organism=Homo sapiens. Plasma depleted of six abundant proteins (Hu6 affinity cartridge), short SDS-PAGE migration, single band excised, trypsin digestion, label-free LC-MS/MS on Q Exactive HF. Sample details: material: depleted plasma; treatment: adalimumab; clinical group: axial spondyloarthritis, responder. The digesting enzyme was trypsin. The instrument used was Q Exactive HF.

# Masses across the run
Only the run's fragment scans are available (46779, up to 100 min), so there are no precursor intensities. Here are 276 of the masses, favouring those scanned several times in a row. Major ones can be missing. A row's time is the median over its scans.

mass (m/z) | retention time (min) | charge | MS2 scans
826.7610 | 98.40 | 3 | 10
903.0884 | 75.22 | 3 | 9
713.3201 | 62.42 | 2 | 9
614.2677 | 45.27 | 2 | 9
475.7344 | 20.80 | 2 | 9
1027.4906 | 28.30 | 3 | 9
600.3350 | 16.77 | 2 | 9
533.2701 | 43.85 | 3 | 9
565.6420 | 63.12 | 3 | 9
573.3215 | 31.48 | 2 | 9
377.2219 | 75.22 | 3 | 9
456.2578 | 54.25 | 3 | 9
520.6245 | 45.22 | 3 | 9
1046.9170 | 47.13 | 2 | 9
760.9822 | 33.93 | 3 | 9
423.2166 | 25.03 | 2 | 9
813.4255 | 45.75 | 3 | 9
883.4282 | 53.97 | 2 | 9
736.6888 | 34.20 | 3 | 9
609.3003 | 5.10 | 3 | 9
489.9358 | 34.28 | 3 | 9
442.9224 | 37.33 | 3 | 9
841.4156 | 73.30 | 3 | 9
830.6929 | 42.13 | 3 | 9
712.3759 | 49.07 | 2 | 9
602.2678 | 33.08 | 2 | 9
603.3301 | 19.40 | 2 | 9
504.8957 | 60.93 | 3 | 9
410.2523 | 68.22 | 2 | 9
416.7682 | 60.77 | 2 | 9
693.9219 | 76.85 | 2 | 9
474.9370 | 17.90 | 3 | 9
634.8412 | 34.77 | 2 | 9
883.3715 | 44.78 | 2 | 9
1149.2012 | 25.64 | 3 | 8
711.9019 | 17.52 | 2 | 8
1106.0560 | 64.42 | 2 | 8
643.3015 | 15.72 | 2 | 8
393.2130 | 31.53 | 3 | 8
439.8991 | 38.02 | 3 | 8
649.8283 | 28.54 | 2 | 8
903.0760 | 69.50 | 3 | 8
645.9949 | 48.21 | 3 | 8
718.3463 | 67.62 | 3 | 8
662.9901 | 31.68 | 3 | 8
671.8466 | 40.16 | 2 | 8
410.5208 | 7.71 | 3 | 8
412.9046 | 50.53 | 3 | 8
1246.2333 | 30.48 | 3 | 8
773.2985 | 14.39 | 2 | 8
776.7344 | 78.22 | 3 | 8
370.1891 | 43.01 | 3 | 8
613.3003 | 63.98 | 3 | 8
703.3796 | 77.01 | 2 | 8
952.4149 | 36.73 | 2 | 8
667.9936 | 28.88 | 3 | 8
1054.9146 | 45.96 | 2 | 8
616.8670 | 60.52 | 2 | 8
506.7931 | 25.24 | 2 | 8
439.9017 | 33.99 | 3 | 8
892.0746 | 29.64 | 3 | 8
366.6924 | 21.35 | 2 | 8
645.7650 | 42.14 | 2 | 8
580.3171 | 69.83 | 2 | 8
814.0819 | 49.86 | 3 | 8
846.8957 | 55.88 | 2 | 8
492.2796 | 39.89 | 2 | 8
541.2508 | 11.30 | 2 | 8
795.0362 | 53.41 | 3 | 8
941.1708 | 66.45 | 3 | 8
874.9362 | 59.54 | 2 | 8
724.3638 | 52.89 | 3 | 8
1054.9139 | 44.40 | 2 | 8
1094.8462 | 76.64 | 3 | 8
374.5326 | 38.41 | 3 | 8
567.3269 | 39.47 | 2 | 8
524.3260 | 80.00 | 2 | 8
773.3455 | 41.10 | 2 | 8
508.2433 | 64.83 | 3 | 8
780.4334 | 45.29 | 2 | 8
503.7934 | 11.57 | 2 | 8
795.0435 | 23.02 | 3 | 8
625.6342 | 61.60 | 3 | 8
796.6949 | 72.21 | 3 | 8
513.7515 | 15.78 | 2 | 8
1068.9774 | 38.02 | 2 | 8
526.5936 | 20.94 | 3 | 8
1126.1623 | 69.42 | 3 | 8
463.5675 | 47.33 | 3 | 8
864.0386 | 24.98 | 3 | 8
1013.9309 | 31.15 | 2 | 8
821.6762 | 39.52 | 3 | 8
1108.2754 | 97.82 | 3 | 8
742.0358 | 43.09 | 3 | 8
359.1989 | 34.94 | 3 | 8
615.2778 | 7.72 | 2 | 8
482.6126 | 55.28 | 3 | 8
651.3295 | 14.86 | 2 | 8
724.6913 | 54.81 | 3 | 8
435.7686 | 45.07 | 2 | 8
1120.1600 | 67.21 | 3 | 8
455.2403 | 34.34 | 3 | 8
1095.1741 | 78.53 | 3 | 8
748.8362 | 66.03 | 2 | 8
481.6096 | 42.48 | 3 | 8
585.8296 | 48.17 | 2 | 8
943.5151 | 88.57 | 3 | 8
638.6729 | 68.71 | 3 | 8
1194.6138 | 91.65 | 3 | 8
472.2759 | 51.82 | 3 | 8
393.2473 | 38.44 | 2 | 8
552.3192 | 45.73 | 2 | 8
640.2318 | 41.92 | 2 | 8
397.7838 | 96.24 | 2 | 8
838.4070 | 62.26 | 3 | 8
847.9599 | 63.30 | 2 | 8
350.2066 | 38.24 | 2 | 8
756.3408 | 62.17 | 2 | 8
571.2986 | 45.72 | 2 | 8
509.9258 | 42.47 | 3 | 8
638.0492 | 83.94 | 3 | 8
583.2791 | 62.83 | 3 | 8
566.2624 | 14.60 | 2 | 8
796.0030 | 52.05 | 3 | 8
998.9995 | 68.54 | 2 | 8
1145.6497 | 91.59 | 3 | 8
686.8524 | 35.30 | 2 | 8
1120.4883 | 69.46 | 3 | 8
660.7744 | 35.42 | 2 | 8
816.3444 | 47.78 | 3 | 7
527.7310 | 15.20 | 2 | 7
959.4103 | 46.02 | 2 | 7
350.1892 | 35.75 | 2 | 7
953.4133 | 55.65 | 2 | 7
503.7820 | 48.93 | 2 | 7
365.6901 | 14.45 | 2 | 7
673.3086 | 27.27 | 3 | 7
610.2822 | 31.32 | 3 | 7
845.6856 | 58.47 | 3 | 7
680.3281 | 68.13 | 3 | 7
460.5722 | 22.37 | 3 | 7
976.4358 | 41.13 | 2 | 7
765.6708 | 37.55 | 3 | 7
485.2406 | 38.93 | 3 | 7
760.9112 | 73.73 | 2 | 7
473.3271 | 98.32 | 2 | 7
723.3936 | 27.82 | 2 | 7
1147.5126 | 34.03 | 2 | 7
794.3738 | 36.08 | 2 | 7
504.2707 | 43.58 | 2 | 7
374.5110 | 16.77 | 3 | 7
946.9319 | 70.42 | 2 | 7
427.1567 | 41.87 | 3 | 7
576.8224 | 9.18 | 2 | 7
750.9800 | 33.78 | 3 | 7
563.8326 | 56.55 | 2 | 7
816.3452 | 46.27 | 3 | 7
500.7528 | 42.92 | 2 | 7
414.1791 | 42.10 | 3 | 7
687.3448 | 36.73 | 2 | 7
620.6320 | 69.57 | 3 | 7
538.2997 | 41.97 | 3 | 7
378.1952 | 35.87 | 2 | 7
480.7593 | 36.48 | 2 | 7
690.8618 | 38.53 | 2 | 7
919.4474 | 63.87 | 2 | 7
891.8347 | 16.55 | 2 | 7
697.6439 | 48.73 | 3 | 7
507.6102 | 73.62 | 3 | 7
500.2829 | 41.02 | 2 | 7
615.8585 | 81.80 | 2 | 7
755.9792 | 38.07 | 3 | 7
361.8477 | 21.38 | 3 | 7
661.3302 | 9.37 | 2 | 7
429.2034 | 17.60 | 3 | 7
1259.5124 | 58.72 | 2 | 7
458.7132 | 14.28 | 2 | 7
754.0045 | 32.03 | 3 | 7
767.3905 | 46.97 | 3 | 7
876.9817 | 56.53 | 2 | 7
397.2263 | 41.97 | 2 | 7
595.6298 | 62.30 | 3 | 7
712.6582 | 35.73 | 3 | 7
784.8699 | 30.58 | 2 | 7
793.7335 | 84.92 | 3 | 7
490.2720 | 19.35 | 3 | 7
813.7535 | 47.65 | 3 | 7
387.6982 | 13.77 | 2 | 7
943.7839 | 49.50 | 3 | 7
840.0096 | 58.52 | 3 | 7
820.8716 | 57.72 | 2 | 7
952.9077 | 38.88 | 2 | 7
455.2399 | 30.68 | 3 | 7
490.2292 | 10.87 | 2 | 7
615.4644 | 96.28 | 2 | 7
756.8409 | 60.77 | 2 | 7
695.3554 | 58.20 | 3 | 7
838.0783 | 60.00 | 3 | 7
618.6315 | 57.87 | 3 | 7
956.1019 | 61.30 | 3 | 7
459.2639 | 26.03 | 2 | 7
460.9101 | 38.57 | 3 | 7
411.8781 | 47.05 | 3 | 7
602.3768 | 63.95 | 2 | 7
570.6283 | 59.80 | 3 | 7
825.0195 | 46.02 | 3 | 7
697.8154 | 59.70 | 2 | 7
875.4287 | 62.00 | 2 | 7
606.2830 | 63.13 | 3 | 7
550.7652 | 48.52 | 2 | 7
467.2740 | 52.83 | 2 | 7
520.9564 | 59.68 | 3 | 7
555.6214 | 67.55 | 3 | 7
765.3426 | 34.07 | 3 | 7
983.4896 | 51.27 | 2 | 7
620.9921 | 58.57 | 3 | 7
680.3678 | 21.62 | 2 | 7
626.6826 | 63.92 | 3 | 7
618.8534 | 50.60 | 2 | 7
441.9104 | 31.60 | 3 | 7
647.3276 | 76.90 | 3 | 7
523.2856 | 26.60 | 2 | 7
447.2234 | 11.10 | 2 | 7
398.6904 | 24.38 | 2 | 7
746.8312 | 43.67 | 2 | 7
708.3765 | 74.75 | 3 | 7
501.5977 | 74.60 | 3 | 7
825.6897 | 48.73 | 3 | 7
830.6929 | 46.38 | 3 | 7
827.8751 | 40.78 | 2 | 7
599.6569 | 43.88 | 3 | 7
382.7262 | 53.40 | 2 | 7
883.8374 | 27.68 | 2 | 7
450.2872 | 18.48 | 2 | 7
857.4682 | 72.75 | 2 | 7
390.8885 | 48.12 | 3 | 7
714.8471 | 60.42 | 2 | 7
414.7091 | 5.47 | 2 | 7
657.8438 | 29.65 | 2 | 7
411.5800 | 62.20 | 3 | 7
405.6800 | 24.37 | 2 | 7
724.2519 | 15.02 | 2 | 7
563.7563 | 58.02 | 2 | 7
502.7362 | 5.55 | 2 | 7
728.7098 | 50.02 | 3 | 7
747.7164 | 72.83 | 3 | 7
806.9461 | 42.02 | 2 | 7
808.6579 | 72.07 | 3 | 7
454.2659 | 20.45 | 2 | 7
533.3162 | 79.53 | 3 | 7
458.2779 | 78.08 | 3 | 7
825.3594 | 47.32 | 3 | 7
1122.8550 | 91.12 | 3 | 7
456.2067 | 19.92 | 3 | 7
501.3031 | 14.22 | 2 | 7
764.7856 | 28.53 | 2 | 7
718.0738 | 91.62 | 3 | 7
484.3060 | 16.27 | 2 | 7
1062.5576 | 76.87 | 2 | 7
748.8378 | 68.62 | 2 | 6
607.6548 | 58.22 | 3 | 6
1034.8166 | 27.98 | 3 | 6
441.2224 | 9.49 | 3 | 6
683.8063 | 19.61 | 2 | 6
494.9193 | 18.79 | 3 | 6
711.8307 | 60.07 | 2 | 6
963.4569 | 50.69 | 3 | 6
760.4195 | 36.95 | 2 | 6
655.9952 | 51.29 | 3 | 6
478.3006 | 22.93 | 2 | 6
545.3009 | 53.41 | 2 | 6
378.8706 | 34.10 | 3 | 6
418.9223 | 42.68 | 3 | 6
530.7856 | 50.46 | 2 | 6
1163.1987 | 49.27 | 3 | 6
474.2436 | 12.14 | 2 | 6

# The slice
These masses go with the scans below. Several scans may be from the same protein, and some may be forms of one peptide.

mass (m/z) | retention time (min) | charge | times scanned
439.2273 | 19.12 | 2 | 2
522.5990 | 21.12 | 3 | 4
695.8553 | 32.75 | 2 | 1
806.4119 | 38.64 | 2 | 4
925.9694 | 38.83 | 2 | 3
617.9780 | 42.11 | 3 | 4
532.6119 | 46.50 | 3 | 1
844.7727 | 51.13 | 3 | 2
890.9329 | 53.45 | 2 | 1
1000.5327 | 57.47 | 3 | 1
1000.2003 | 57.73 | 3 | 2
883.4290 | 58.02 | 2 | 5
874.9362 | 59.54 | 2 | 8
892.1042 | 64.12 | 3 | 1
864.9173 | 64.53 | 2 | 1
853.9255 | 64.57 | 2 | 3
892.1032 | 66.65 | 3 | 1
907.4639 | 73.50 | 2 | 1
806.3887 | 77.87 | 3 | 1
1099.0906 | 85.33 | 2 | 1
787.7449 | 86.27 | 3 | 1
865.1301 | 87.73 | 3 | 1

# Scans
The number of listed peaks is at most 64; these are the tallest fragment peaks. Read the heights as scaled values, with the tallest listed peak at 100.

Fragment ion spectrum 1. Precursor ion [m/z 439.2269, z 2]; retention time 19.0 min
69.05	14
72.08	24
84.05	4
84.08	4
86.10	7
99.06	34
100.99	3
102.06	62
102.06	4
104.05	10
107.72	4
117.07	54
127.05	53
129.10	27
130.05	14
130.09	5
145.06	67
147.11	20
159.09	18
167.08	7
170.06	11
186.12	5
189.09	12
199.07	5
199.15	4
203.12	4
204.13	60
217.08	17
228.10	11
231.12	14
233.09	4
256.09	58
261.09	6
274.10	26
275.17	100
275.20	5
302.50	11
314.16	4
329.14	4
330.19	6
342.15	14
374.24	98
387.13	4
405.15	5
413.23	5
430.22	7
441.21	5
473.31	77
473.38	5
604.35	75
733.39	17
Matched peaks: 147.11 -> y1 +K, 204.13 -> y2 +G, 275.17 -> y3 +A, 374.24 -> y4 +V, 473.31 -> y5 +V, 604.35 -> y6 +M, 733.39 -> y7 +E, 145.06 -> b2 +GS, 274.10 -> b3 +E, 405.15 -> b4 +M, 129.10 -> y1-H2O, 130.09 -> y1-NH3, 186.12 -> y2-H2O, 127.05 -> b2-H2O, 256.09 -> b3-H2O, 387.13 -> b4-H2O, 117.07 -> a2, 430.22 -> precursor-H2O++, 189.09 -> SE-CO internal, 199.07 -> SE-H2O internal, 199.15 -> VV internal, 203.12 -> MV-CO internal, 217.08 -> SE internal, 231.12 -> MV internal, 233.09 -> EM-CO internal, 261.09 -> EM internal, 330.19 -> MVV internal, 72.08 -> Imm-V, 84.05 -> Imm-E-H2O, 84.08 -> Imm-K-NH3, 102.06 -> Imm-E, 104.05 -> Imm-M
Putative IDs: {"GSEMVVAGK": "firm"}
Source protein: Inter-alpha-trypsin inhibitor heavy chain H4 (ITIH4, Q14624)

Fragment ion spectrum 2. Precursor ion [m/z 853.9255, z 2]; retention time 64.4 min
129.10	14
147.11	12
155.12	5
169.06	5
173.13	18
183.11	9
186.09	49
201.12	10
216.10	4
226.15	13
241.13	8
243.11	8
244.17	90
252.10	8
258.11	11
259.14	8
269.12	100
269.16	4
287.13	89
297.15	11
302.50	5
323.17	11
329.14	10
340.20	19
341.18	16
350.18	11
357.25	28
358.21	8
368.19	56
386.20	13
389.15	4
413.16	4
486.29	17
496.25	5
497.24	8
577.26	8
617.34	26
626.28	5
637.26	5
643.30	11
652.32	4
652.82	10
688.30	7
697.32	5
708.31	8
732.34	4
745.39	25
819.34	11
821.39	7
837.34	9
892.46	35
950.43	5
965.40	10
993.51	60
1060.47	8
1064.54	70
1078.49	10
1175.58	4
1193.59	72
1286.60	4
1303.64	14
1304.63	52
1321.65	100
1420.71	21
Matched peaks: 147.11 -> y1 +K, 244.17 -> y2 +P, 357.25 -> y3 +L, 486.29 -> y4 +E, 617.34 -> y5 +M, 745.39 -> y6 +Q, 892.46 -> y7 +F, 993.51 -> y8 +T, 1064.54 -> y9 +A, 1193.59 -> y10 +E, 1321.65 -> y11 +Q, 1420.71 -> y12 +V, 186.09 -> b2 +AN, 287.13 -> b3 +T, 386.20 -> b4 +V, 643.30 -> b6 +QE, 129.10 -> y1-H2O, 226.15 -> y2-H2O, 1175.58 -> y10-H2O, 1303.64 -> y11-H2O, 1304.63 -> y11-NH3, 652.32 -> y11-H2O++, 169.06 -> b2-NH3, 269.12 -> b3-H2O, 368.19 -> b4-H2O, 496.25 -> b5-H2O, 497.24 -> b5-NH3, 626.28 -> b6-NH3, 697.32 -> b7-NH3, 259.14 -> a3, 358.21 -> a4, 173.13 -> TV-CO internal, 183.11 -> TV-H2O internal, 201.12 -> TV internal, 216.10 -> NT internal, 258.11 -> QE internal, 329.14 -> QEA internal, 389.15 -> QME internal
Putative IDs: {"ANTVQEATFQMELPK": "firm"}
Source protein: Inter-alpha-trypsin inhibitor heavy chain H4 (ITIH4, Q14624)

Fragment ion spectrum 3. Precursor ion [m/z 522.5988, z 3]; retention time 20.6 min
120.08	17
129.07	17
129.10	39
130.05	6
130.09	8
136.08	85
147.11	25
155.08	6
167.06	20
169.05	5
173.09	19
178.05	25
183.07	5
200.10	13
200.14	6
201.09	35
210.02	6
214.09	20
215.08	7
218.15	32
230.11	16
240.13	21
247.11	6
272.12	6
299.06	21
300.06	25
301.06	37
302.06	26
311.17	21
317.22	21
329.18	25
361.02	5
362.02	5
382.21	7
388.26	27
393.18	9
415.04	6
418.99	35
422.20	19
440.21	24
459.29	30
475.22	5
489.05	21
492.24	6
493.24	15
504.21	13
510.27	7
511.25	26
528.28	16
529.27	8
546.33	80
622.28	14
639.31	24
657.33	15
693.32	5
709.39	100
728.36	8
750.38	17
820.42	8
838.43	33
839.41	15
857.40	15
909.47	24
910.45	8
Matched peaks: 147.11 -> y1 +K, 218.15 -> y2 +A, 317.22 -> y3 +V, 388.26 -> y4 +A, 459.29 -> y5 +A, 546.33 -> y6 +S, 709.39 -> y7 +Y, 838.43 -> y8 +Q(deam), 909.47 -> y9 +A, 329.18 -> b3 +EKA, 657.33 -> b6 +EAQ, 728.36 -> b7 +A, 857.40 -> b8 +Q(deam), 129.10 -> y1-H2O, 130.09 -> y1-NH3, 200.14 -> y2-H2O, 820.42 -> y8-H2O, 240.13 -> b2-H2O, 311.17 -> b3-H2O, 440.21 -> b4-H2O, 511.25 -> b5-H2O, 639.31 -> b6-H2O, 173.09 -> AE-CO internal, 183.07 -> AE-H2O internal, 200.10 -> AQ internal, 201.09 -> AE internal, 230.11 -> SAA internal, 272.12 -> AEA internal, 393.18 -> YSAA internal, 136.08 -> Imm-Y
Putative IDs: {"EKAEAQAQ(deam)YSAAVAK": "firm"}
Source protein: Inter-alpha-trypsin inhibitor heavy chain H4 (ITIH4, Q14624)

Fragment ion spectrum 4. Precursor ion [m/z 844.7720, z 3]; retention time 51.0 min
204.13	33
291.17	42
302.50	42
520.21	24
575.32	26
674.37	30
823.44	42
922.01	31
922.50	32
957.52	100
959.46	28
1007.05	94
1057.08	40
Matched peaks: 204.13 -> y2 +GK, 291.17 -> y3 +S, 922.01 -> y18++, 957.52 -> y19++ +A, 1007.05 -> y20++ +V, 520.21 -> b5, 823.44 -> precursor-CH4SO+++
Putative IDs: {"GSEM(ox)VVAGKLQ(deam)DRGPDVLTATVSGK": "tentative"}
Source protein: Inter-alpha-trypsin inhibitor heavy chain H4 (ITIH4, Q14624), if the peptide is right

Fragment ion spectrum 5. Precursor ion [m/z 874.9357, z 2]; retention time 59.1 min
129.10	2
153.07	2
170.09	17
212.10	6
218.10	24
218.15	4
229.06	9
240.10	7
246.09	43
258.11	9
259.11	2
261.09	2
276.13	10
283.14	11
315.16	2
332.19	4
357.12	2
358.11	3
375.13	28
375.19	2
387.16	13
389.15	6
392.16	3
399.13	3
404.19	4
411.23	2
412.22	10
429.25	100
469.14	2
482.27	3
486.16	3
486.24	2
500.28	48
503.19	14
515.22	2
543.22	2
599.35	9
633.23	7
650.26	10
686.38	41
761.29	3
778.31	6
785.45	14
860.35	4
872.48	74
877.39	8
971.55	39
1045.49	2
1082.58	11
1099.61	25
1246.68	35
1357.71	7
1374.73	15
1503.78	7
Matched peaks: 218.15 -> y2 +AK, 332.19 -> y3 +N, 429.25 -> y4 +P, 500.28 -> y5 +A, 599.35 -> y6 +V, 686.38 -> y7 +S, 785.45 -> y8 +V, 872.48 -> y9 +S, 971.55 -> y10 +V, 1099.61 -> y11 +Q, 1246.68 -> y12 +F, 1374.73 -> y13 +Q, 1503.78 -> y14 +E, 246.09 -> b2 +NM, 375.13 -> b3 +E, 503.19 -> b4 +Q, 650.26 -> b5 +F, 778.31 -> b6 +Q, 877.39 -> b7 +V, 129.10 -> y1-H2O, 315.16 -> y3-NH3, 411.23 -> y4-H2O, 412.22 -> y4-NH3, 1082.58 -> y11-NH3, 1357.71 -> y13-NH3, 229.06 -> b2-NH3, 357.12 -> b3-H2O, 358.11 -> b3-NH3, 486.16 -> b4-NH3, 633.23 -> b5-NH3, 761.29 -> b6-NH3, 860.35 -> b7-NH3, 218.10 -> a2, 212.10 -> PN internal, 240.10 -> EQ-H2O internal, 258.11 -> EQ internal, 261.09 -> ME internal, 276.13 -> QF internal, 283.14 -> APN internal, 389.15 -> MEQ internal, 404.19 -> QFQ internal
Putative IDs: {"NMEQFQVSVSVAPNAK": "firm"}
Source protein: Inter-alpha-trypsin inhibitor heavy chain H4 (ITIH4, Q14624)

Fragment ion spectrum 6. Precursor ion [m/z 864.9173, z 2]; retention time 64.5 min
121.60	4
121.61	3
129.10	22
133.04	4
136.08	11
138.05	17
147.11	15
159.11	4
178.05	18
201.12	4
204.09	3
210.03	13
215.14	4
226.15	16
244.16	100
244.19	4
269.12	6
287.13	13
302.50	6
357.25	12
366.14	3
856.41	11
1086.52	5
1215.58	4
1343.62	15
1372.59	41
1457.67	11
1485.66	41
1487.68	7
Against scan 2, the neutral mass is about 21.98 Da heavier. Shared peaks include scan 2's b3, y1, y2 and y3. Shifted by that mass: that scan's y9 to 1086.52, y10 to 1215.58, y11 to 1343.62.
Matched peaks: 147.11 -> y1 +K, 244.16 -> y2 +P, 357.25 -> y3 +L, 1086.52 -> y9, 1215.58 -> y10 +E, 1343.62 -> y11 +Q, 287.13 -> b3 +ANT, 1372.59 -> b12, 1485.66 -> b13 +L, 129.10 -> y1-H2O, 226.15 -> y2-H2O, 269.12 -> b3-H2O, 1457.67 -> a13, 856.41 -> precursor-NH3++, 201.12 -> TV internal
Putative IDs: {"ANTVQEATFQMELPK plus a sodium ion in place of a proton (+21.982 Da), site not determined": "good"}
Source protein: Inter-alpha-trypsin inhibitor heavy chain H4 (ITIH4, Q14624)

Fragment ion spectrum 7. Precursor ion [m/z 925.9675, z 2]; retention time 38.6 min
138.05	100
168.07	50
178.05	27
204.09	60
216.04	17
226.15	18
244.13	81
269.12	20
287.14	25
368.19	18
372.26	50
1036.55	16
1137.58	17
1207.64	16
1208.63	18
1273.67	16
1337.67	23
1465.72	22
Against scan 2, the neutral mass is about 144.08 Da heavier. The peaks in common include scan 2's b3. Moved by the same mass: scan 2's y7 to 1036.55 (y8 here), y8 to 1137.58 (y9 here), y9 to 1208.63 (y10 here), y10 to 1337.67 (y11 here), y11 to 1465.72 (y12 here).
Matched peaks: 372.26 -> y3 +PKK, 1036.55 -> y8, 1137.58 -> y9 +T, 1208.63 -> y10 +A, 1337.67 -> y11 +E, 1465.72 -> y12 +Q, 287.14 -> b3 +ANT, 1273.67 -> y11-CH4SO, 269.12 -> b3-H2O, 368.19 -> b4-H2O
Putative IDs: {"ANTVQEATFQM(ox)ELPKK": "good"}
Source protein: Inter-alpha-trypsin inhibitor heavy chain H4 (ITIH4, Q14624)

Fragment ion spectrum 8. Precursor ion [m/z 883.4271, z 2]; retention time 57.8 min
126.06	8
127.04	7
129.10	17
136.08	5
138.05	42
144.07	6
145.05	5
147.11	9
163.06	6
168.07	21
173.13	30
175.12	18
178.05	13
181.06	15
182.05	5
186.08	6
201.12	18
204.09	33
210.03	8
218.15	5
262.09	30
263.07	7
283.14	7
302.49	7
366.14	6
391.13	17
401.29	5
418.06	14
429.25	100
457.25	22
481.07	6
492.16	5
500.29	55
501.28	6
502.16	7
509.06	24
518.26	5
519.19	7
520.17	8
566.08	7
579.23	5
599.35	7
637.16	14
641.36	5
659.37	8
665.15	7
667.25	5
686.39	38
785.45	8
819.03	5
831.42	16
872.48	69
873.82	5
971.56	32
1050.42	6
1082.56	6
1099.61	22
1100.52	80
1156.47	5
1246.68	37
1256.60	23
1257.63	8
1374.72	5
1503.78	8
Matched peaks: 147.11 -> y1 +K, 218.15 -> y2 +A, 429.25 -> y4 +PN, 500.29 -> y5 +A, 599.35 -> y6 +V, 686.39 -> y7 +S, 785.45 -> y8 +V, 872.48 -> y9 +S, 971.56 -> y10 +V, 1099.61 -> y11 +Q, 1246.68 -> y12 +F, 1374.72 -> y13 +Q, 1503.78 -> y14 +E, 262.09 -> b2 +NM(ox), 391.13 -> b3 +E, 519.19 -> b4 +Q, 129.10 -> y1-H2O, 201.12 -> y2-NH3, 502.16 -> b4-NH3, 283.14 -> APN internal
Putative IDs: {"NM(ox)EQFQVSVSVAPNAK picked at isotope +1": "tentative", "NM(ox)EQ(deam)FQVSVSVAPNAK": "speculative", "N(deam)M(ox)EQFQVSVSVAPNAK": "speculative"}
Source protein: Inter-alpha-trypsin inhibitor heavy chain H4 (ITIH4, Q14624)

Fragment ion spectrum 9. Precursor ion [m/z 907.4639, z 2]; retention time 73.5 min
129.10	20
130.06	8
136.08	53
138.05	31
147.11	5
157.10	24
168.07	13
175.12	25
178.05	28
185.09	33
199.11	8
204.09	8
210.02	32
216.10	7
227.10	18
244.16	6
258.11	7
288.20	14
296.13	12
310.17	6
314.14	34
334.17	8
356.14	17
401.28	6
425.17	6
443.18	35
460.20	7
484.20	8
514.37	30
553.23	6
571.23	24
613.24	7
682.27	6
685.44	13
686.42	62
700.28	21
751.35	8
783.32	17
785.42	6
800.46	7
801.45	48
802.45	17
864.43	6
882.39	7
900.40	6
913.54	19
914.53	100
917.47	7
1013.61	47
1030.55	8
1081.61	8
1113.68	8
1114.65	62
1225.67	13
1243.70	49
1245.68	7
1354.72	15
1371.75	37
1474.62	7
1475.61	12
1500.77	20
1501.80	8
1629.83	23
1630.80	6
Matched peaks: 175.12 -> y1 +R, 288.20 -> y2 +I, 401.28 -> y3 +I, 514.37 -> y4 +L, 686.42 -> y6 +GN(deam), 801.45 -> y7 +D, 914.53 -> y8 +L, 1013.61 -> y9 +V, 1114.65 -> y10 +T, 1243.70 -> y11 +E, 1371.75 -> y12 +Q, 1500.77 -> y13 +Q(deam), 1629.83 -> y14 +E, 185.09 -> b2 +SP, 314.14 -> b3 +E, 443.18 -> b4 +Q(deam), 571.23 -> b5 +Q, 700.28 -> b6 +E, 900.40 -> b8 +TV, 1225.67 -> y11-H2O, 1354.72 -> y12-NH3, 296.13 -> b3-H2O, 425.17 -> b4-H2O, 553.23 -> b5-H2O, 682.27 -> b6-H2O, 783.32 -> b7-H2O, 882.39 -> b8-H2O, 157.10 -> a2, 199.11 -> PE-CO internal, 227.10 -> PE internal, 258.11 -> Q(deam)Q internal, 356.14 -> PEQ(deam) internal, 484.20 -> PEQ(deam)Q internal, 613.24 -> PEQ(deam)QE internal
Putative IDs: {"SPEQ(deam)QETVLDGN(deam)LIIR": "firm"}
Source protein: Inter-alpha-trypsin inhibitor heavy chain H4 (ITIH4, Q14624)

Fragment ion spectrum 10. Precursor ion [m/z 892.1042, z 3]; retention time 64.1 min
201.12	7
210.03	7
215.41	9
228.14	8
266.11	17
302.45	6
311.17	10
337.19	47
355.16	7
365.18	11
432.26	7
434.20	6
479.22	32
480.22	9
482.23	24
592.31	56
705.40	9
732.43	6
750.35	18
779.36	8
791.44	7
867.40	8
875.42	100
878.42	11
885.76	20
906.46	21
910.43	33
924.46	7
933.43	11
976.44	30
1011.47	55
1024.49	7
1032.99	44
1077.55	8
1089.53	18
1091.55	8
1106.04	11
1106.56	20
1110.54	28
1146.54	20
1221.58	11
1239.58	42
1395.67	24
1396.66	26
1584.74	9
Matched peaks: 432.26 -> y3 +REK, 910.43 -> y7, 1011.47 -> y8 +T, 1110.54 -> y9 +V, 1239.58 -> y10 +E, 1395.67 -> y12 +GV, 875.42 -> y15++ +PEQ, 976.44 -> y17++ +SD, 1032.99 -> y18++ +L, 1089.53 -> y19++ +L, 1146.54 -> y20++ +N, 1221.58 -> y10-H2O, 1024.49 -> y18-NH3++, 266.11 -> b3-NH3, 365.18 -> b4-NH3, 479.22 -> b5-NH3, 592.31 -> b6-NH3, 705.40 -> b7-NH3, 791.44 -> b8-H2O, 906.46 -> b9-H2O, 885.76 -> precursor-H2O+++, 201.12 -> LS internal, 228.14 -> NL internal, 311.17 -> PVN internal, 355.16 -> PEQ internal
Putative IDs: {"QGPVNLLSDPEQGVEVTGQ(deam)YEREK picked at isotope +1": "good"}
Source protein: Inter-alpha-trypsin inhibitor heavy chain H4 (ITIH4, Q14624)

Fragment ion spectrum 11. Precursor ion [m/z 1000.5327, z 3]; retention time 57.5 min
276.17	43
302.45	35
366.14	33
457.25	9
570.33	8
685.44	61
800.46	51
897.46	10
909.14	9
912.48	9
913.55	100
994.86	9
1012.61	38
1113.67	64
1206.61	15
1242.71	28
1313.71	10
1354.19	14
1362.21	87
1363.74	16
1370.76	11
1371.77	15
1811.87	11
Matched peaks: 685.44 -> y6, 800.46 -> y7 +D, 913.55 -> y8 +L, 1012.61 -> y9 +V, 1113.67 -> y10 +T, 1242.71 -> y11 +E, 1371.77 -> y12 +Q(deam), 1206.61 -> y21++, 1313.71 -> y23++ +TL, 1362.21 -> y24++ +P, 276.17 -> b2 +FK, 1370.76 -> b12, 457.25 -> b4-NH3, 570.33 -> b5-NH3, 912.48 -> b8-H2O
Putative IDs: {"FKPTLSQQQKSPEQQ(deam)ETVLDGNLIIR picked at isotope +1": "tentative", "FKPTLSQQQKSPEQ(deam)QETVLDGNLIIR picked at isotope +1": "speculative"}
Source protein: Inter-alpha-trypsin inhibitor heavy chain H4 (ITIH4, Q14624)

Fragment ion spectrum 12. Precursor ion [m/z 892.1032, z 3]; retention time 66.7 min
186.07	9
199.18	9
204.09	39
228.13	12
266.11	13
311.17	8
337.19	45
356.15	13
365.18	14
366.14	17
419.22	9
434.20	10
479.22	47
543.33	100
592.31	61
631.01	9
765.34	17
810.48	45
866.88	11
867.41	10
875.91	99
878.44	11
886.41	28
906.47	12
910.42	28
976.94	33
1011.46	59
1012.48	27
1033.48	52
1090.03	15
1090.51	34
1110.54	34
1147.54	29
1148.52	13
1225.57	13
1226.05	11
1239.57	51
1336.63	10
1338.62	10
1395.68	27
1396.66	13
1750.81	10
Matched peaks: 910.42 -> y7, 1011.46 -> y8 +T, 1110.54 -> y9 +V, 1239.57 -> y10 +E, 1395.68 -> y12 +GV, 1750.81 -> y15 +PEQ(deam), 875.91 -> y15++, 976.94 -> y17++ +SD, 1033.48 -> y18++ +L, 1090.03 -> y19++ +L, 1336.63 -> b13, 867.41 -> y15-NH3++, 266.11 -> b3-NH3, 365.18 -> b4-NH3, 479.22 -> b5-NH3, 592.31 -> b6-NH3, 906.47 -> b9-H2O, 886.41 -> precursor-NH3+++, 228.13 -> NL internal, 311.17 -> PVN internal, 356.15 -> PEQ(deam) internal
Putative IDs: {"QGPVNLLSDPEQ(deam)GVEVTGQ(deam)YEREK": "fair"}
Source protein: Inter-alpha-trypsin inhibitor heavy chain H4 (ITIH4, Q14624), if the peptide is right

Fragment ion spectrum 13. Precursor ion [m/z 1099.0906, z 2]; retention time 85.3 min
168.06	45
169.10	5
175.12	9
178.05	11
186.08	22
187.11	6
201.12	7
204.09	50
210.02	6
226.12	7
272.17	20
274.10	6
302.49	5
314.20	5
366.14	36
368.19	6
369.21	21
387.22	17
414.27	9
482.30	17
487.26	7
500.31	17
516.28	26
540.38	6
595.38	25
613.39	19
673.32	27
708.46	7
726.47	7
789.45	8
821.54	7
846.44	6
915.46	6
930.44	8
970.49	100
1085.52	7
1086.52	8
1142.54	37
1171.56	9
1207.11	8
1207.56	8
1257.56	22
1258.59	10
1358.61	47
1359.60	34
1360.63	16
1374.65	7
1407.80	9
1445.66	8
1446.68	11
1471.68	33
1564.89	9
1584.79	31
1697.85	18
Matched peaks: 175.12 -> y1 +R, 272.17 -> y2 +P, 487.26 -> y4 +TN, 673.32 -> y6 +GE, 970.49 -> y9 +PTV, 1085.52 -> y10 +D, 1142.54 -> y11 +G, 1257.56 -> y12 +D, 1358.61 -> y13 +T, 1471.68 -> y14 +L, 1584.79 -> y15 +L, 1697.85 -> y16 +I, 187.11 -> b2 +SV, 387.22 -> b4 +SL, 500.31 -> b5 +I, 613.39 -> b6 +I, 726.47 -> b7 +L, 169.10 -> b2-H2O, 369.21 -> b4-H2O, 482.30 -> b5-H2O, 595.38 -> b6-H2O, 708.46 -> b7-H2O, 821.54 -> b8-H2O, 201.12 -> SL internal, 314.20 -> SLI internal, 1086.52 -> y10 iso1
Putative IDs: {"SVSLIILLTDGDPTVGETNPR": "firm"}
Source protein: Inter-alpha-trypsin inhibitor heavy chain H4 (ITIH4, Q14624)

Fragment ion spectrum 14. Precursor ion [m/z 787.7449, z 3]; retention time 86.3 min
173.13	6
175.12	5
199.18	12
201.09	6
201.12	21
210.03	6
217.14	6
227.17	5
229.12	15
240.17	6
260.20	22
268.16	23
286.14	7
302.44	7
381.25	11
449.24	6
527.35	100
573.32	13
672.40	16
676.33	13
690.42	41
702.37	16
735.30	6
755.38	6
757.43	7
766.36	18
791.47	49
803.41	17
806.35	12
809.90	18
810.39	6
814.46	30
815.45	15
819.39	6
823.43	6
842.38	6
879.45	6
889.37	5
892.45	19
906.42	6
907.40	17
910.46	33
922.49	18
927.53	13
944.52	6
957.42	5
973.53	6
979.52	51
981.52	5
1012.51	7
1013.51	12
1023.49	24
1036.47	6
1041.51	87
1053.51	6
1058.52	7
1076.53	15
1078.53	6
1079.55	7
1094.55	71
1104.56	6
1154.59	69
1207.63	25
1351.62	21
Matched peaks: 260.20 -> y2 +IK, 527.35 -> y5 +PGI, 690.42 -> y6 +Y, 791.47 -> y7 +T, 922.49 -> y8 +M, 979.52 -> y9 +G, 1094.55 -> y10 +D, 1207.63 -> y11 +I, 823.43 -> b7, 910.46 -> b8 +S, 1041.51 -> b9 +M, 1154.59 -> b10 +I, 1076.53 -> y10-H2O, 892.45 -> b8-H2O, 1023.49 -> b9-H2O, 1013.51 -> a9, 199.18 -> II-CO internal, 201.12 -> ID-CO internal, 227.17 -> II internal, 229.12 -> ID internal, 268.16 -> PGI internal, 286.14 -> IDG internal, 381.25 -> PGII internal
Putative IDs: {"KAFITN(deam)FSMIIDGMTYPGIIK": "good"}
Source protein: Inter-alpha-trypsin inhibitor heavy chain H4 (ITIH4, Q14624)

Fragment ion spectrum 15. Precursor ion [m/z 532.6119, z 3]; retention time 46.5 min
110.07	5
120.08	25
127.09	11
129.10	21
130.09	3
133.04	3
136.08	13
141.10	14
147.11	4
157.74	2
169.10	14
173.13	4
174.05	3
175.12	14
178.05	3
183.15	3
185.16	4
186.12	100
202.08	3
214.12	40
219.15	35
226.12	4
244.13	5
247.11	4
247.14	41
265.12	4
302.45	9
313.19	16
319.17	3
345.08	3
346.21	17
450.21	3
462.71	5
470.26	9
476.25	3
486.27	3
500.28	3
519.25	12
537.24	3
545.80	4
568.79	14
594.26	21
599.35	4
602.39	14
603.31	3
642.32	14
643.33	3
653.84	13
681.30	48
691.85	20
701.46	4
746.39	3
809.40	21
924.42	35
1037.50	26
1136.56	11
Matched peaks: 175.12 -> y1 +R, 319.17 -> y3 +SG, 450.21 -> y4 +M, 537.24 -> y5 +S, 594.26 -> y6 +G, 681.30 -> y7 +S, 809.40 -> y8 +K, 924.42 -> y9 +D, 462.71 -> y9++, 1037.50 -> y10 +I, 519.25 -> y10++, 1136.56 -> y11 +V, 568.79 -> y11++, 642.32 -> y12++ +F, 691.85 -> y13++ +V, 214.12 -> b2 +NV, 313.19 -> b3 +V, 186.12 -> a2, 219.15 -> VF-CO internal, 244.13 -> DK internal, 247.14 -> VF internal, 346.21 -> VVF internal, 120.08 -> Imm-F
Putative IDs: {"NVVFVIDKSGSMSGR": "firm"}
Source protein: Inter-alpha-trypsin inhibitor heavy chain H4 (ITIH4, Q14624)

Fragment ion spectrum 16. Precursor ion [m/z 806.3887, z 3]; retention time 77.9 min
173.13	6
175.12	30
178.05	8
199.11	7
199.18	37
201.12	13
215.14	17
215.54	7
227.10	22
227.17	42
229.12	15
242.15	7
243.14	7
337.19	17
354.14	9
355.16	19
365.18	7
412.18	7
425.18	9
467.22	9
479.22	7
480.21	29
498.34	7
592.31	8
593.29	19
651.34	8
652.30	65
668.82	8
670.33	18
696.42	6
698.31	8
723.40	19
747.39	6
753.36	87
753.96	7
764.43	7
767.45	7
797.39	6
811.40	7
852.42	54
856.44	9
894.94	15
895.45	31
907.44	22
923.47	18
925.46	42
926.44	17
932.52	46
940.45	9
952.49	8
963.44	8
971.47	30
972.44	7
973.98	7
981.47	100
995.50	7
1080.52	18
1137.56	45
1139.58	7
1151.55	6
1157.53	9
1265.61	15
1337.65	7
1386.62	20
Matched peaks: 175.12 -> y1 +R, 467.22 -> y3 +YE, 652.30 -> y5 +GQ, 753.36 -> y6 +T, 852.42 -> y7 +V, 981.47 -> y8 +E, 1080.52 -> y9 +V, 1137.56 -> y10 +G, 1265.61 -> y11 +Q, 723.40 -> b7, 925.46 -> b9 +SD, 1151.55 -> b11 +PE, 963.44 -> y8-H2O, 365.18 -> b4-H2O, 479.22 -> b5-H2O, 480.21 -> b5-NH3, 592.31 -> b6-H2O, 593.29 -> b6-NH3, 907.44 -> b9-H2O, 173.13 -> LS-CO internal, 199.11 -> PE-CO internal, 199.18 -> LL-CO internal, 201.12 -> LS internal, 227.10 -> PE internal, 227.17 -> LL internal, 229.12 -> VE internal, 355.16 -> PEQ internal, 412.18 -> PEQG internal
Putative IDs: {"Q(deam)GPVNLLSDPEQGVEVTGQYER picked at isotope +1": "good"}
Source protein: Inter-alpha-trypsin inhibitor heavy chain H4 (ITIH4, Q14624)

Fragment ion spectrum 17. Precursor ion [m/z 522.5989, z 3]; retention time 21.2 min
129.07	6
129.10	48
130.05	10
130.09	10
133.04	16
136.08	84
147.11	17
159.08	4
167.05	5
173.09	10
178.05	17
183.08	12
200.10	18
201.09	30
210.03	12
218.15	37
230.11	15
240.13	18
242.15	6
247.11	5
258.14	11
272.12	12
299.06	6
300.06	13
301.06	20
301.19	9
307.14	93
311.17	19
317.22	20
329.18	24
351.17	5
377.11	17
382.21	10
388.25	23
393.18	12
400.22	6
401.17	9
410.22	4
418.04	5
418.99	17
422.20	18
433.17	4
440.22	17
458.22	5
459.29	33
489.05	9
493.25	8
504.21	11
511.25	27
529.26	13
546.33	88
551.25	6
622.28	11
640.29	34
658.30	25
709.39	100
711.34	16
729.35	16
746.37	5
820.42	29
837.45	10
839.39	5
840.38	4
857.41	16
The same precursor as scan 3. A modification may sit on another residue here, which would move the fragments between the two sites. The peaks in common include scan 3's b8, y1, y2, y3, y4, y5, y6 and y7.
Matched peaks: 147.11 -> y1 +K, 218.15 -> y2 +A, 317.22 -> y3 +V, 388.25 -> y4 +A, 459.29 -> y5 +A, 546.33 -> y6 +S, 709.39 -> y7 +Y, 837.45 -> y8 +Q, 258.14 -> b2 +EK, 329.18 -> b3 +A, 458.22 -> b4 +E, 529.26 -> b5 +A, 658.30 -> b6 +Q(deam), 729.35 -> b7 +A, 857.41 -> b8 +Q, 129.10 -> y1-H2O, 130.09 -> y1-NH3, 820.42 -> y8-NH3, 410.22 -> y8-H2O++, 240.13 -> b2-H2O, 311.17 -> b3-H2O, 440.22 -> b4-H2O, 511.25 -> b5-H2O, 640.29 -> b6-H2O, 839.39 -> b8-H2O, 840.38 -> b8-NH3, 301.19 -> a3, 159.08 -> SA internal, 173.09 -> AE-CO internal, 183.08 -> AE-H2O internal, 200.10 -> AQ internal, 201.09 -> AE internal, 230.11 -> SAA internal, 242.15 -> AAV internal, 272.12 -> AEA internal, 393.18 -> YSAA internal, 400.22 -> KAEA internal, 401.17 -> AEAQ(deam) internal, 136.08 -> Imm-Y
Putative IDs: {"EKAEAQ(deam)AQYSAAVAK": "firm"}
Source protein: Inter-alpha-trypsin inhibitor heavy chain H4 (ITIH4, Q14624)

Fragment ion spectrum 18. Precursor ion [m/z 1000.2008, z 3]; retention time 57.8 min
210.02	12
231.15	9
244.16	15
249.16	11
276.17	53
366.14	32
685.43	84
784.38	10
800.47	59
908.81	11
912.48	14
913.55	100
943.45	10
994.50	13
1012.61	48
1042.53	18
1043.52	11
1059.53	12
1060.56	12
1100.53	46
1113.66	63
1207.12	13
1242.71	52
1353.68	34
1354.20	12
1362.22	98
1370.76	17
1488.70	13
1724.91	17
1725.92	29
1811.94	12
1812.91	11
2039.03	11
Matched peaks: 685.43 -> y6, 800.47 -> y7 +D, 913.55 -> y8 +L, 1012.61 -> y9 +V, 1113.66 -> y10 +T, 1242.71 -> y11 +E, 1370.76 -> y12 +Q, 1724.91 -> y15 +PEQ, 1811.94 -> y16 +S, 1362.22 -> y24++, 276.17 -> b2 +FK, 1059.53 -> b9, 1043.52 -> b18++, 1353.68 -> y24-NH3++, 1042.53 -> b9-NH3, 1725.92 -> y15 iso1
Putative IDs: {"FKPTLSQ(deam)QQKSPEQQETVLDGNLIIR": "speculative", "FKPTLSQQ(deam)QKSPEQQETVLDGNLIIR": "speculative", "FKPTLSQQQ(deam)KSPEQQETVLDGNLIIR": "speculative", "FKPTLSQQQKSPEQ(deam)QETVLDGNLIIR": "speculative"}
The peaks do not settle the modification site.
Source protein: Inter-alpha-trypsin inhibitor heavy chain H4 (ITIH4, Q14624)

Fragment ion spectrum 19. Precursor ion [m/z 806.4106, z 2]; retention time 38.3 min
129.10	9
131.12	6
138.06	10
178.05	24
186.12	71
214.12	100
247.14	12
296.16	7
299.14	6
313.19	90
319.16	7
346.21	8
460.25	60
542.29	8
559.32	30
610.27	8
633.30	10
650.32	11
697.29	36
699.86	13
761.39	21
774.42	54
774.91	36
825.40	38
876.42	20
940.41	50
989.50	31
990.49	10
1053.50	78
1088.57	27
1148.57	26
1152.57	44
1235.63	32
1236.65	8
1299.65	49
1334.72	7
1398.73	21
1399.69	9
Relative to scan 15, the neutral mass is about 15.99 Da heavier. Shared peaks include that scan's b2 and b3. Moved by the same mass: scan 15's y6 to 610.27, y7 to 697.29, y8 to 825.40, y9 to 940.41, y10 to 1053.50.
Matched peaks: 610.27 -> y6, 697.29 -> y7 +S, 825.40 -> y8 +K, 940.41 -> y9 +D, 1053.50 -> y10 +I, 1152.57 -> y11 +V, 1299.65 -> y12 +F, 650.32 -> y12++, 1398.73 -> y13 +V, 699.86 -> y13++, 214.12 -> b2 +NV, 313.19 -> b3 +V, 460.25 -> b4 +F, 559.32 -> b5 +V, 633.30 -> y7-CH4SO, 761.39 -> y8-CH4SO, 876.42 -> y9-CH4SO, 989.50 -> y10-CH4SO, 1088.57 -> y11-CH4SO, 296.16 -> b3-NH3, 542.29 -> b5-NH3, 186.12 -> a2, 247.14 -> VF internal, 346.21 -> VVF internal
Putative IDs: {"NVVFVIDKSGSM(ox)SGR": "firm"}
Source protein: Inter-alpha-trypsin inhibitor heavy chain H4 (ITIH4, Q14624)

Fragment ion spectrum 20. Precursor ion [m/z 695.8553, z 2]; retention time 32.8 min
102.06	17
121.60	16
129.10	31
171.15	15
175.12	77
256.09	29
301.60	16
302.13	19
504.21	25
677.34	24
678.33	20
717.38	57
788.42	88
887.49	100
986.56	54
Relative to scan 1, this peptide measures about 513.26 Da heavier. Shifted by that mass: scan 1's y2 to 717.38 (y6 here), y3 to 788.42 (y7 here), y4 to 887.49 (y8 here), y5 to 986.56 (y9 here).
Matched peaks: 175.12 -> y1 +R, 717.38 -> y6, 788.42 -> y7 +A, 887.49 -> y8 +V, 986.56 -> y9 +V, 504.21 -> b5, 256.09 -> b3-H2O, 102.06 -> Imm-E
Putative IDs: {"GSEMVVAGKLQ(deam)DR": "good"}
Source protein: Inter-alpha-trypsin inhibitor heavy chain H4 (ITIH4, Q14624)

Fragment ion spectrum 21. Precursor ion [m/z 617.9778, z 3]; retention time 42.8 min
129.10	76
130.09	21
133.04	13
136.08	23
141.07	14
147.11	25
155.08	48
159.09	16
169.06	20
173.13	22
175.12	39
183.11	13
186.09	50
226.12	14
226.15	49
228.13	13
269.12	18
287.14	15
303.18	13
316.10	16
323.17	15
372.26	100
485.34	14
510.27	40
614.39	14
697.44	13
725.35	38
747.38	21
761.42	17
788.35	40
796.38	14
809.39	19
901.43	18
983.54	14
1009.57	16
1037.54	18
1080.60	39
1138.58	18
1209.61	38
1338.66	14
Relative to scan 7, this peptide measures about 0.99 Da heavier. Recurring here: that scan's b3 and y3. Moved by the same mass: that scan's y8 to 1037.54, y9 to 1138.58, y10 to 1209.61, y11 to 1338.66.
Matched peaks: 147.11 -> y1 +K, 372.26 -> y3 +PK, 485.34 -> y4 +L, 614.39 -> y5 +E, 761.42 -> y6 +M(ox), 1037.54 -> y8 +FQ(deam), 1138.58 -> y9 +T, 1209.61 -> y10 +A, 1338.66 -> y11 +E, 186.09 -> b2 +AN, 287.14 -> b3 +T, 129.10 -> y1-H2O, 130.09 -> y1-NH3, 510.27 -> y8-H2O++, 725.35 -> y12-NH3++, 169.06 -> b2-NH3, 269.12 -> b3-H2O, 226.15 -> PK internal, 228.13 -> VQ internal
Putative IDs: {"ANTVQEATFQ(deam)M(ox)ELPKK": "good"}
Source protein: Inter-alpha-trypsin inhibitor heavy chain H4 (ITIH4, Q14624)

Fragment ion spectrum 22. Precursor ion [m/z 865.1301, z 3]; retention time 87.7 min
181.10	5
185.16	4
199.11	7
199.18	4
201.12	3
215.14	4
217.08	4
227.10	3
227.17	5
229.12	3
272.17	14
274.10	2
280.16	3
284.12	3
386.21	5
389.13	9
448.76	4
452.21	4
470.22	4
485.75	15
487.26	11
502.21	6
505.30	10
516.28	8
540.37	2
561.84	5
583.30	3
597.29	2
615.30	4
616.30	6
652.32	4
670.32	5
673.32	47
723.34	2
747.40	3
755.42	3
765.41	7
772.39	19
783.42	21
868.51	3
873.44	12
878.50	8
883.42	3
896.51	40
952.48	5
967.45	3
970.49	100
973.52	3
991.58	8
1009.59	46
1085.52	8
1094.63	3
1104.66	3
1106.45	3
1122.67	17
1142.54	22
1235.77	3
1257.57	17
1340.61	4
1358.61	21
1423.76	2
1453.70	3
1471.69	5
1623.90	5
Compared with scan 13, the neutral mass is about 396.20 Da heavier. Shared peaks include that scan's y4, y6, y9, y10, y11, y12, y13 and y14. Moved by the same mass: scan 13's b2 to 583.30 (b6 here), b4 to 783.42 (b8 here), b5 to 896.51 (b9 here), b6 to 1009.59 (b10 here), b7 to 1122.67 (b11 here).
Matched peaks: 272.17 -> y2 +PR, 386.21 -> y3 +N, 487.26 -> y4 +T, 616.30 -> y5 +E, 673.32 -> y6 +G, 772.39 -> y7 +V, 873.44 -> y8 +T, 970.49 -> y9 +P, 485.75 -> y9++, 1085.52 -> y10 +D, 1142.54 -> y11 +G, 1257.57 -> y12 +D, 1358.61 -> y13 +T, 1471.69 -> y14 +L, 583.30 -> b6, 783.42 -> b8 +SL, 896.51 -> b9 +I, 1009.59 -> b10 +I, 1122.67 -> b11 +L, 952.48 -> y9-H2O, 1340.61 -> y13-H2O, 1453.70 -> y14-H2O, 765.41 -> b8-H2O, 878.50 -> b9-H2O, 991.58 -> b10-H2O, 1104.66 -> b11-H2O, 755.42 -> a8, 868.51 -> a9, 181.10 -> PT-H2O internal, 199.11 -> PT internal, 199.18 -> LI-CO internal, 201.12 -> SL internal, 215.14 -> LT internal, 217.08 -> TD internal, 227.10 -> PE internal, 227.17 -> LI internal, 274.10 -> EGS internal, 284.12 -> PEG internal, 389.13 -> TDGD internal, 470.22 -> PEGSV internal
Putative IDs: {"LPEGSVSLIILLTDGDPTVGETNPR": "firm"}
Source protein: Inter-alpha-trypsin inhibitor heavy chain H4 (ITIH4, Q14624)

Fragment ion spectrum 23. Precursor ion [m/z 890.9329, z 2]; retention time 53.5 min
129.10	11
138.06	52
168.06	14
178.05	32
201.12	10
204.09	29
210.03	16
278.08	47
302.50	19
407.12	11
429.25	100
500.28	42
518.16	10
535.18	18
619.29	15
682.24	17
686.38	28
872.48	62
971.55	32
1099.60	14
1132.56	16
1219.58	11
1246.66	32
Compared with scan 5, this peptide measures about 31.99 Da heavier. Recurring here: scan 5's y4, y5, y7, y9, y10, y11 and y12. Shifted by that mass: scan 5's b2 to 278.08, b3 to 407.12, b4 to 535.18, b5 to 682.24.
Matched peaks: 429.25 -> y4, 500.28 -> y5 +A, 686.38 -> y7 +SV, 872.48 -> y9 +SV, 971.55 -> y10 +V, 1099.60 -> y11 +Q, 1246.66 -> y12 +F, 278.08 -> b2 +NM(diox), 407.12 -> b3 +E, 535.18 -> b4 +Q, 682.24 -> b5 +F, 129.10 -> y1-H2O, 201.12 -> y2-NH3, 518.16 -> b4-NH3
Putative IDs: {"NM(diox)EQFQVSVSVAPNAK": "good"}
Source protein: Inter-alpha-trypsin inhibitor heavy chain H4 (ITIH4, Q14624)

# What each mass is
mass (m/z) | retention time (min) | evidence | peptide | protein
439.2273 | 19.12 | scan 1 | GSEMVVAGK | ITIH4
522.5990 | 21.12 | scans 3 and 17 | EKAEAQ(deam)AQYSAAVAK | ITIH4
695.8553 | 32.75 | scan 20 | GSEMVVAGKLQ(deam)DR | ITIH4
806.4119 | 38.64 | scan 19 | NVVFVIDKSGSM(ox)SGR | ITIH4
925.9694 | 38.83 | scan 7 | ANTVQEATFQM(ox)ELPKK | ITIH4
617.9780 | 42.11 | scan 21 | ANTVQEATFQ(deam)M(ox)ELPKK | ITIH4
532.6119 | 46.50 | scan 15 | NVVFVIDKSGSMSGR | ITIH4
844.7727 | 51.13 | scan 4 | GSEM(ox)VVAGKLQ(deam)DRGPDVLTATVSGK (only a guess) | ITIH4, if the peptide is right
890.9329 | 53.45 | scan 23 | NM(diox)EQFQVSVSVAPNAK | ITIH4
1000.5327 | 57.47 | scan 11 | FKPTLSQQQKSPEQQ(deam)ETVLDGNLIIR picked at isotope +1 (uncertain) | ITIH4
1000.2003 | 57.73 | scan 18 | FKPTLSQ(deam)QQKSPEQQETVLDGNLIIR (site uncertain) | ITIH4
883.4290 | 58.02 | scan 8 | NM(ox)EQFQVSVSVAPNAK picked at isotope +1 (modification uncertain) | ITIH4
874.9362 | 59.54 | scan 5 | NMEQFQVSVSVAPNAK | ITIH4
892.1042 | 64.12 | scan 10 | QGPVNLLSDPEQGVEVTGQ(deam)YEREK picked at isotope +1 | ITIH4
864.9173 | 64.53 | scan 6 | ANTVQEATFQMELPK with a sodium ion in place of a proton (+21.982 Da) (unlocalised) | ITIH4
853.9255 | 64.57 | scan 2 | ANTVQEATFQMELPK | ITIH4
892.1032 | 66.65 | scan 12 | QGPVNLLSDPEQ(deam)GVEVTGQ(deam)YEREK (uncertain) | ITIH4, if the peptide is right
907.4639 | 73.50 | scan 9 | SPEQ(deam)QETVLDGN(deam)LIIR | ITIH4
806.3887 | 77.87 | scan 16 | Q(deam)GPVNLLSDPEQGVEVTGQYER picked at isotope +1 | ITIH4
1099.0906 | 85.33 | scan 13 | SVSLIILLTDGDPTVGETNPR | ITIH4
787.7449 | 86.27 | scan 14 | KAFITN(deam)FSMIIDGMTYPGIIK | ITIH4
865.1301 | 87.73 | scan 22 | LPEGSVSLIILLTDGDPTVGETNPR | ITIH4

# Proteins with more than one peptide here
- Scans 1, 2, 3, 5, 6, 7, 8, 9, 10, 11, 13, 14, 15, 16, 17, 18, 19, 20, 21, 22 and 23: 14 peptides of Inter-alpha-trypsin inhibitor heavy chain H4 (ITIH4, Q14624). These scans cover residues 61-111, 124-139, 215-240, 274-288, 372-396, 488-500 and 754-777 of its 930 residues. Scans 4 and 12 may belong here too.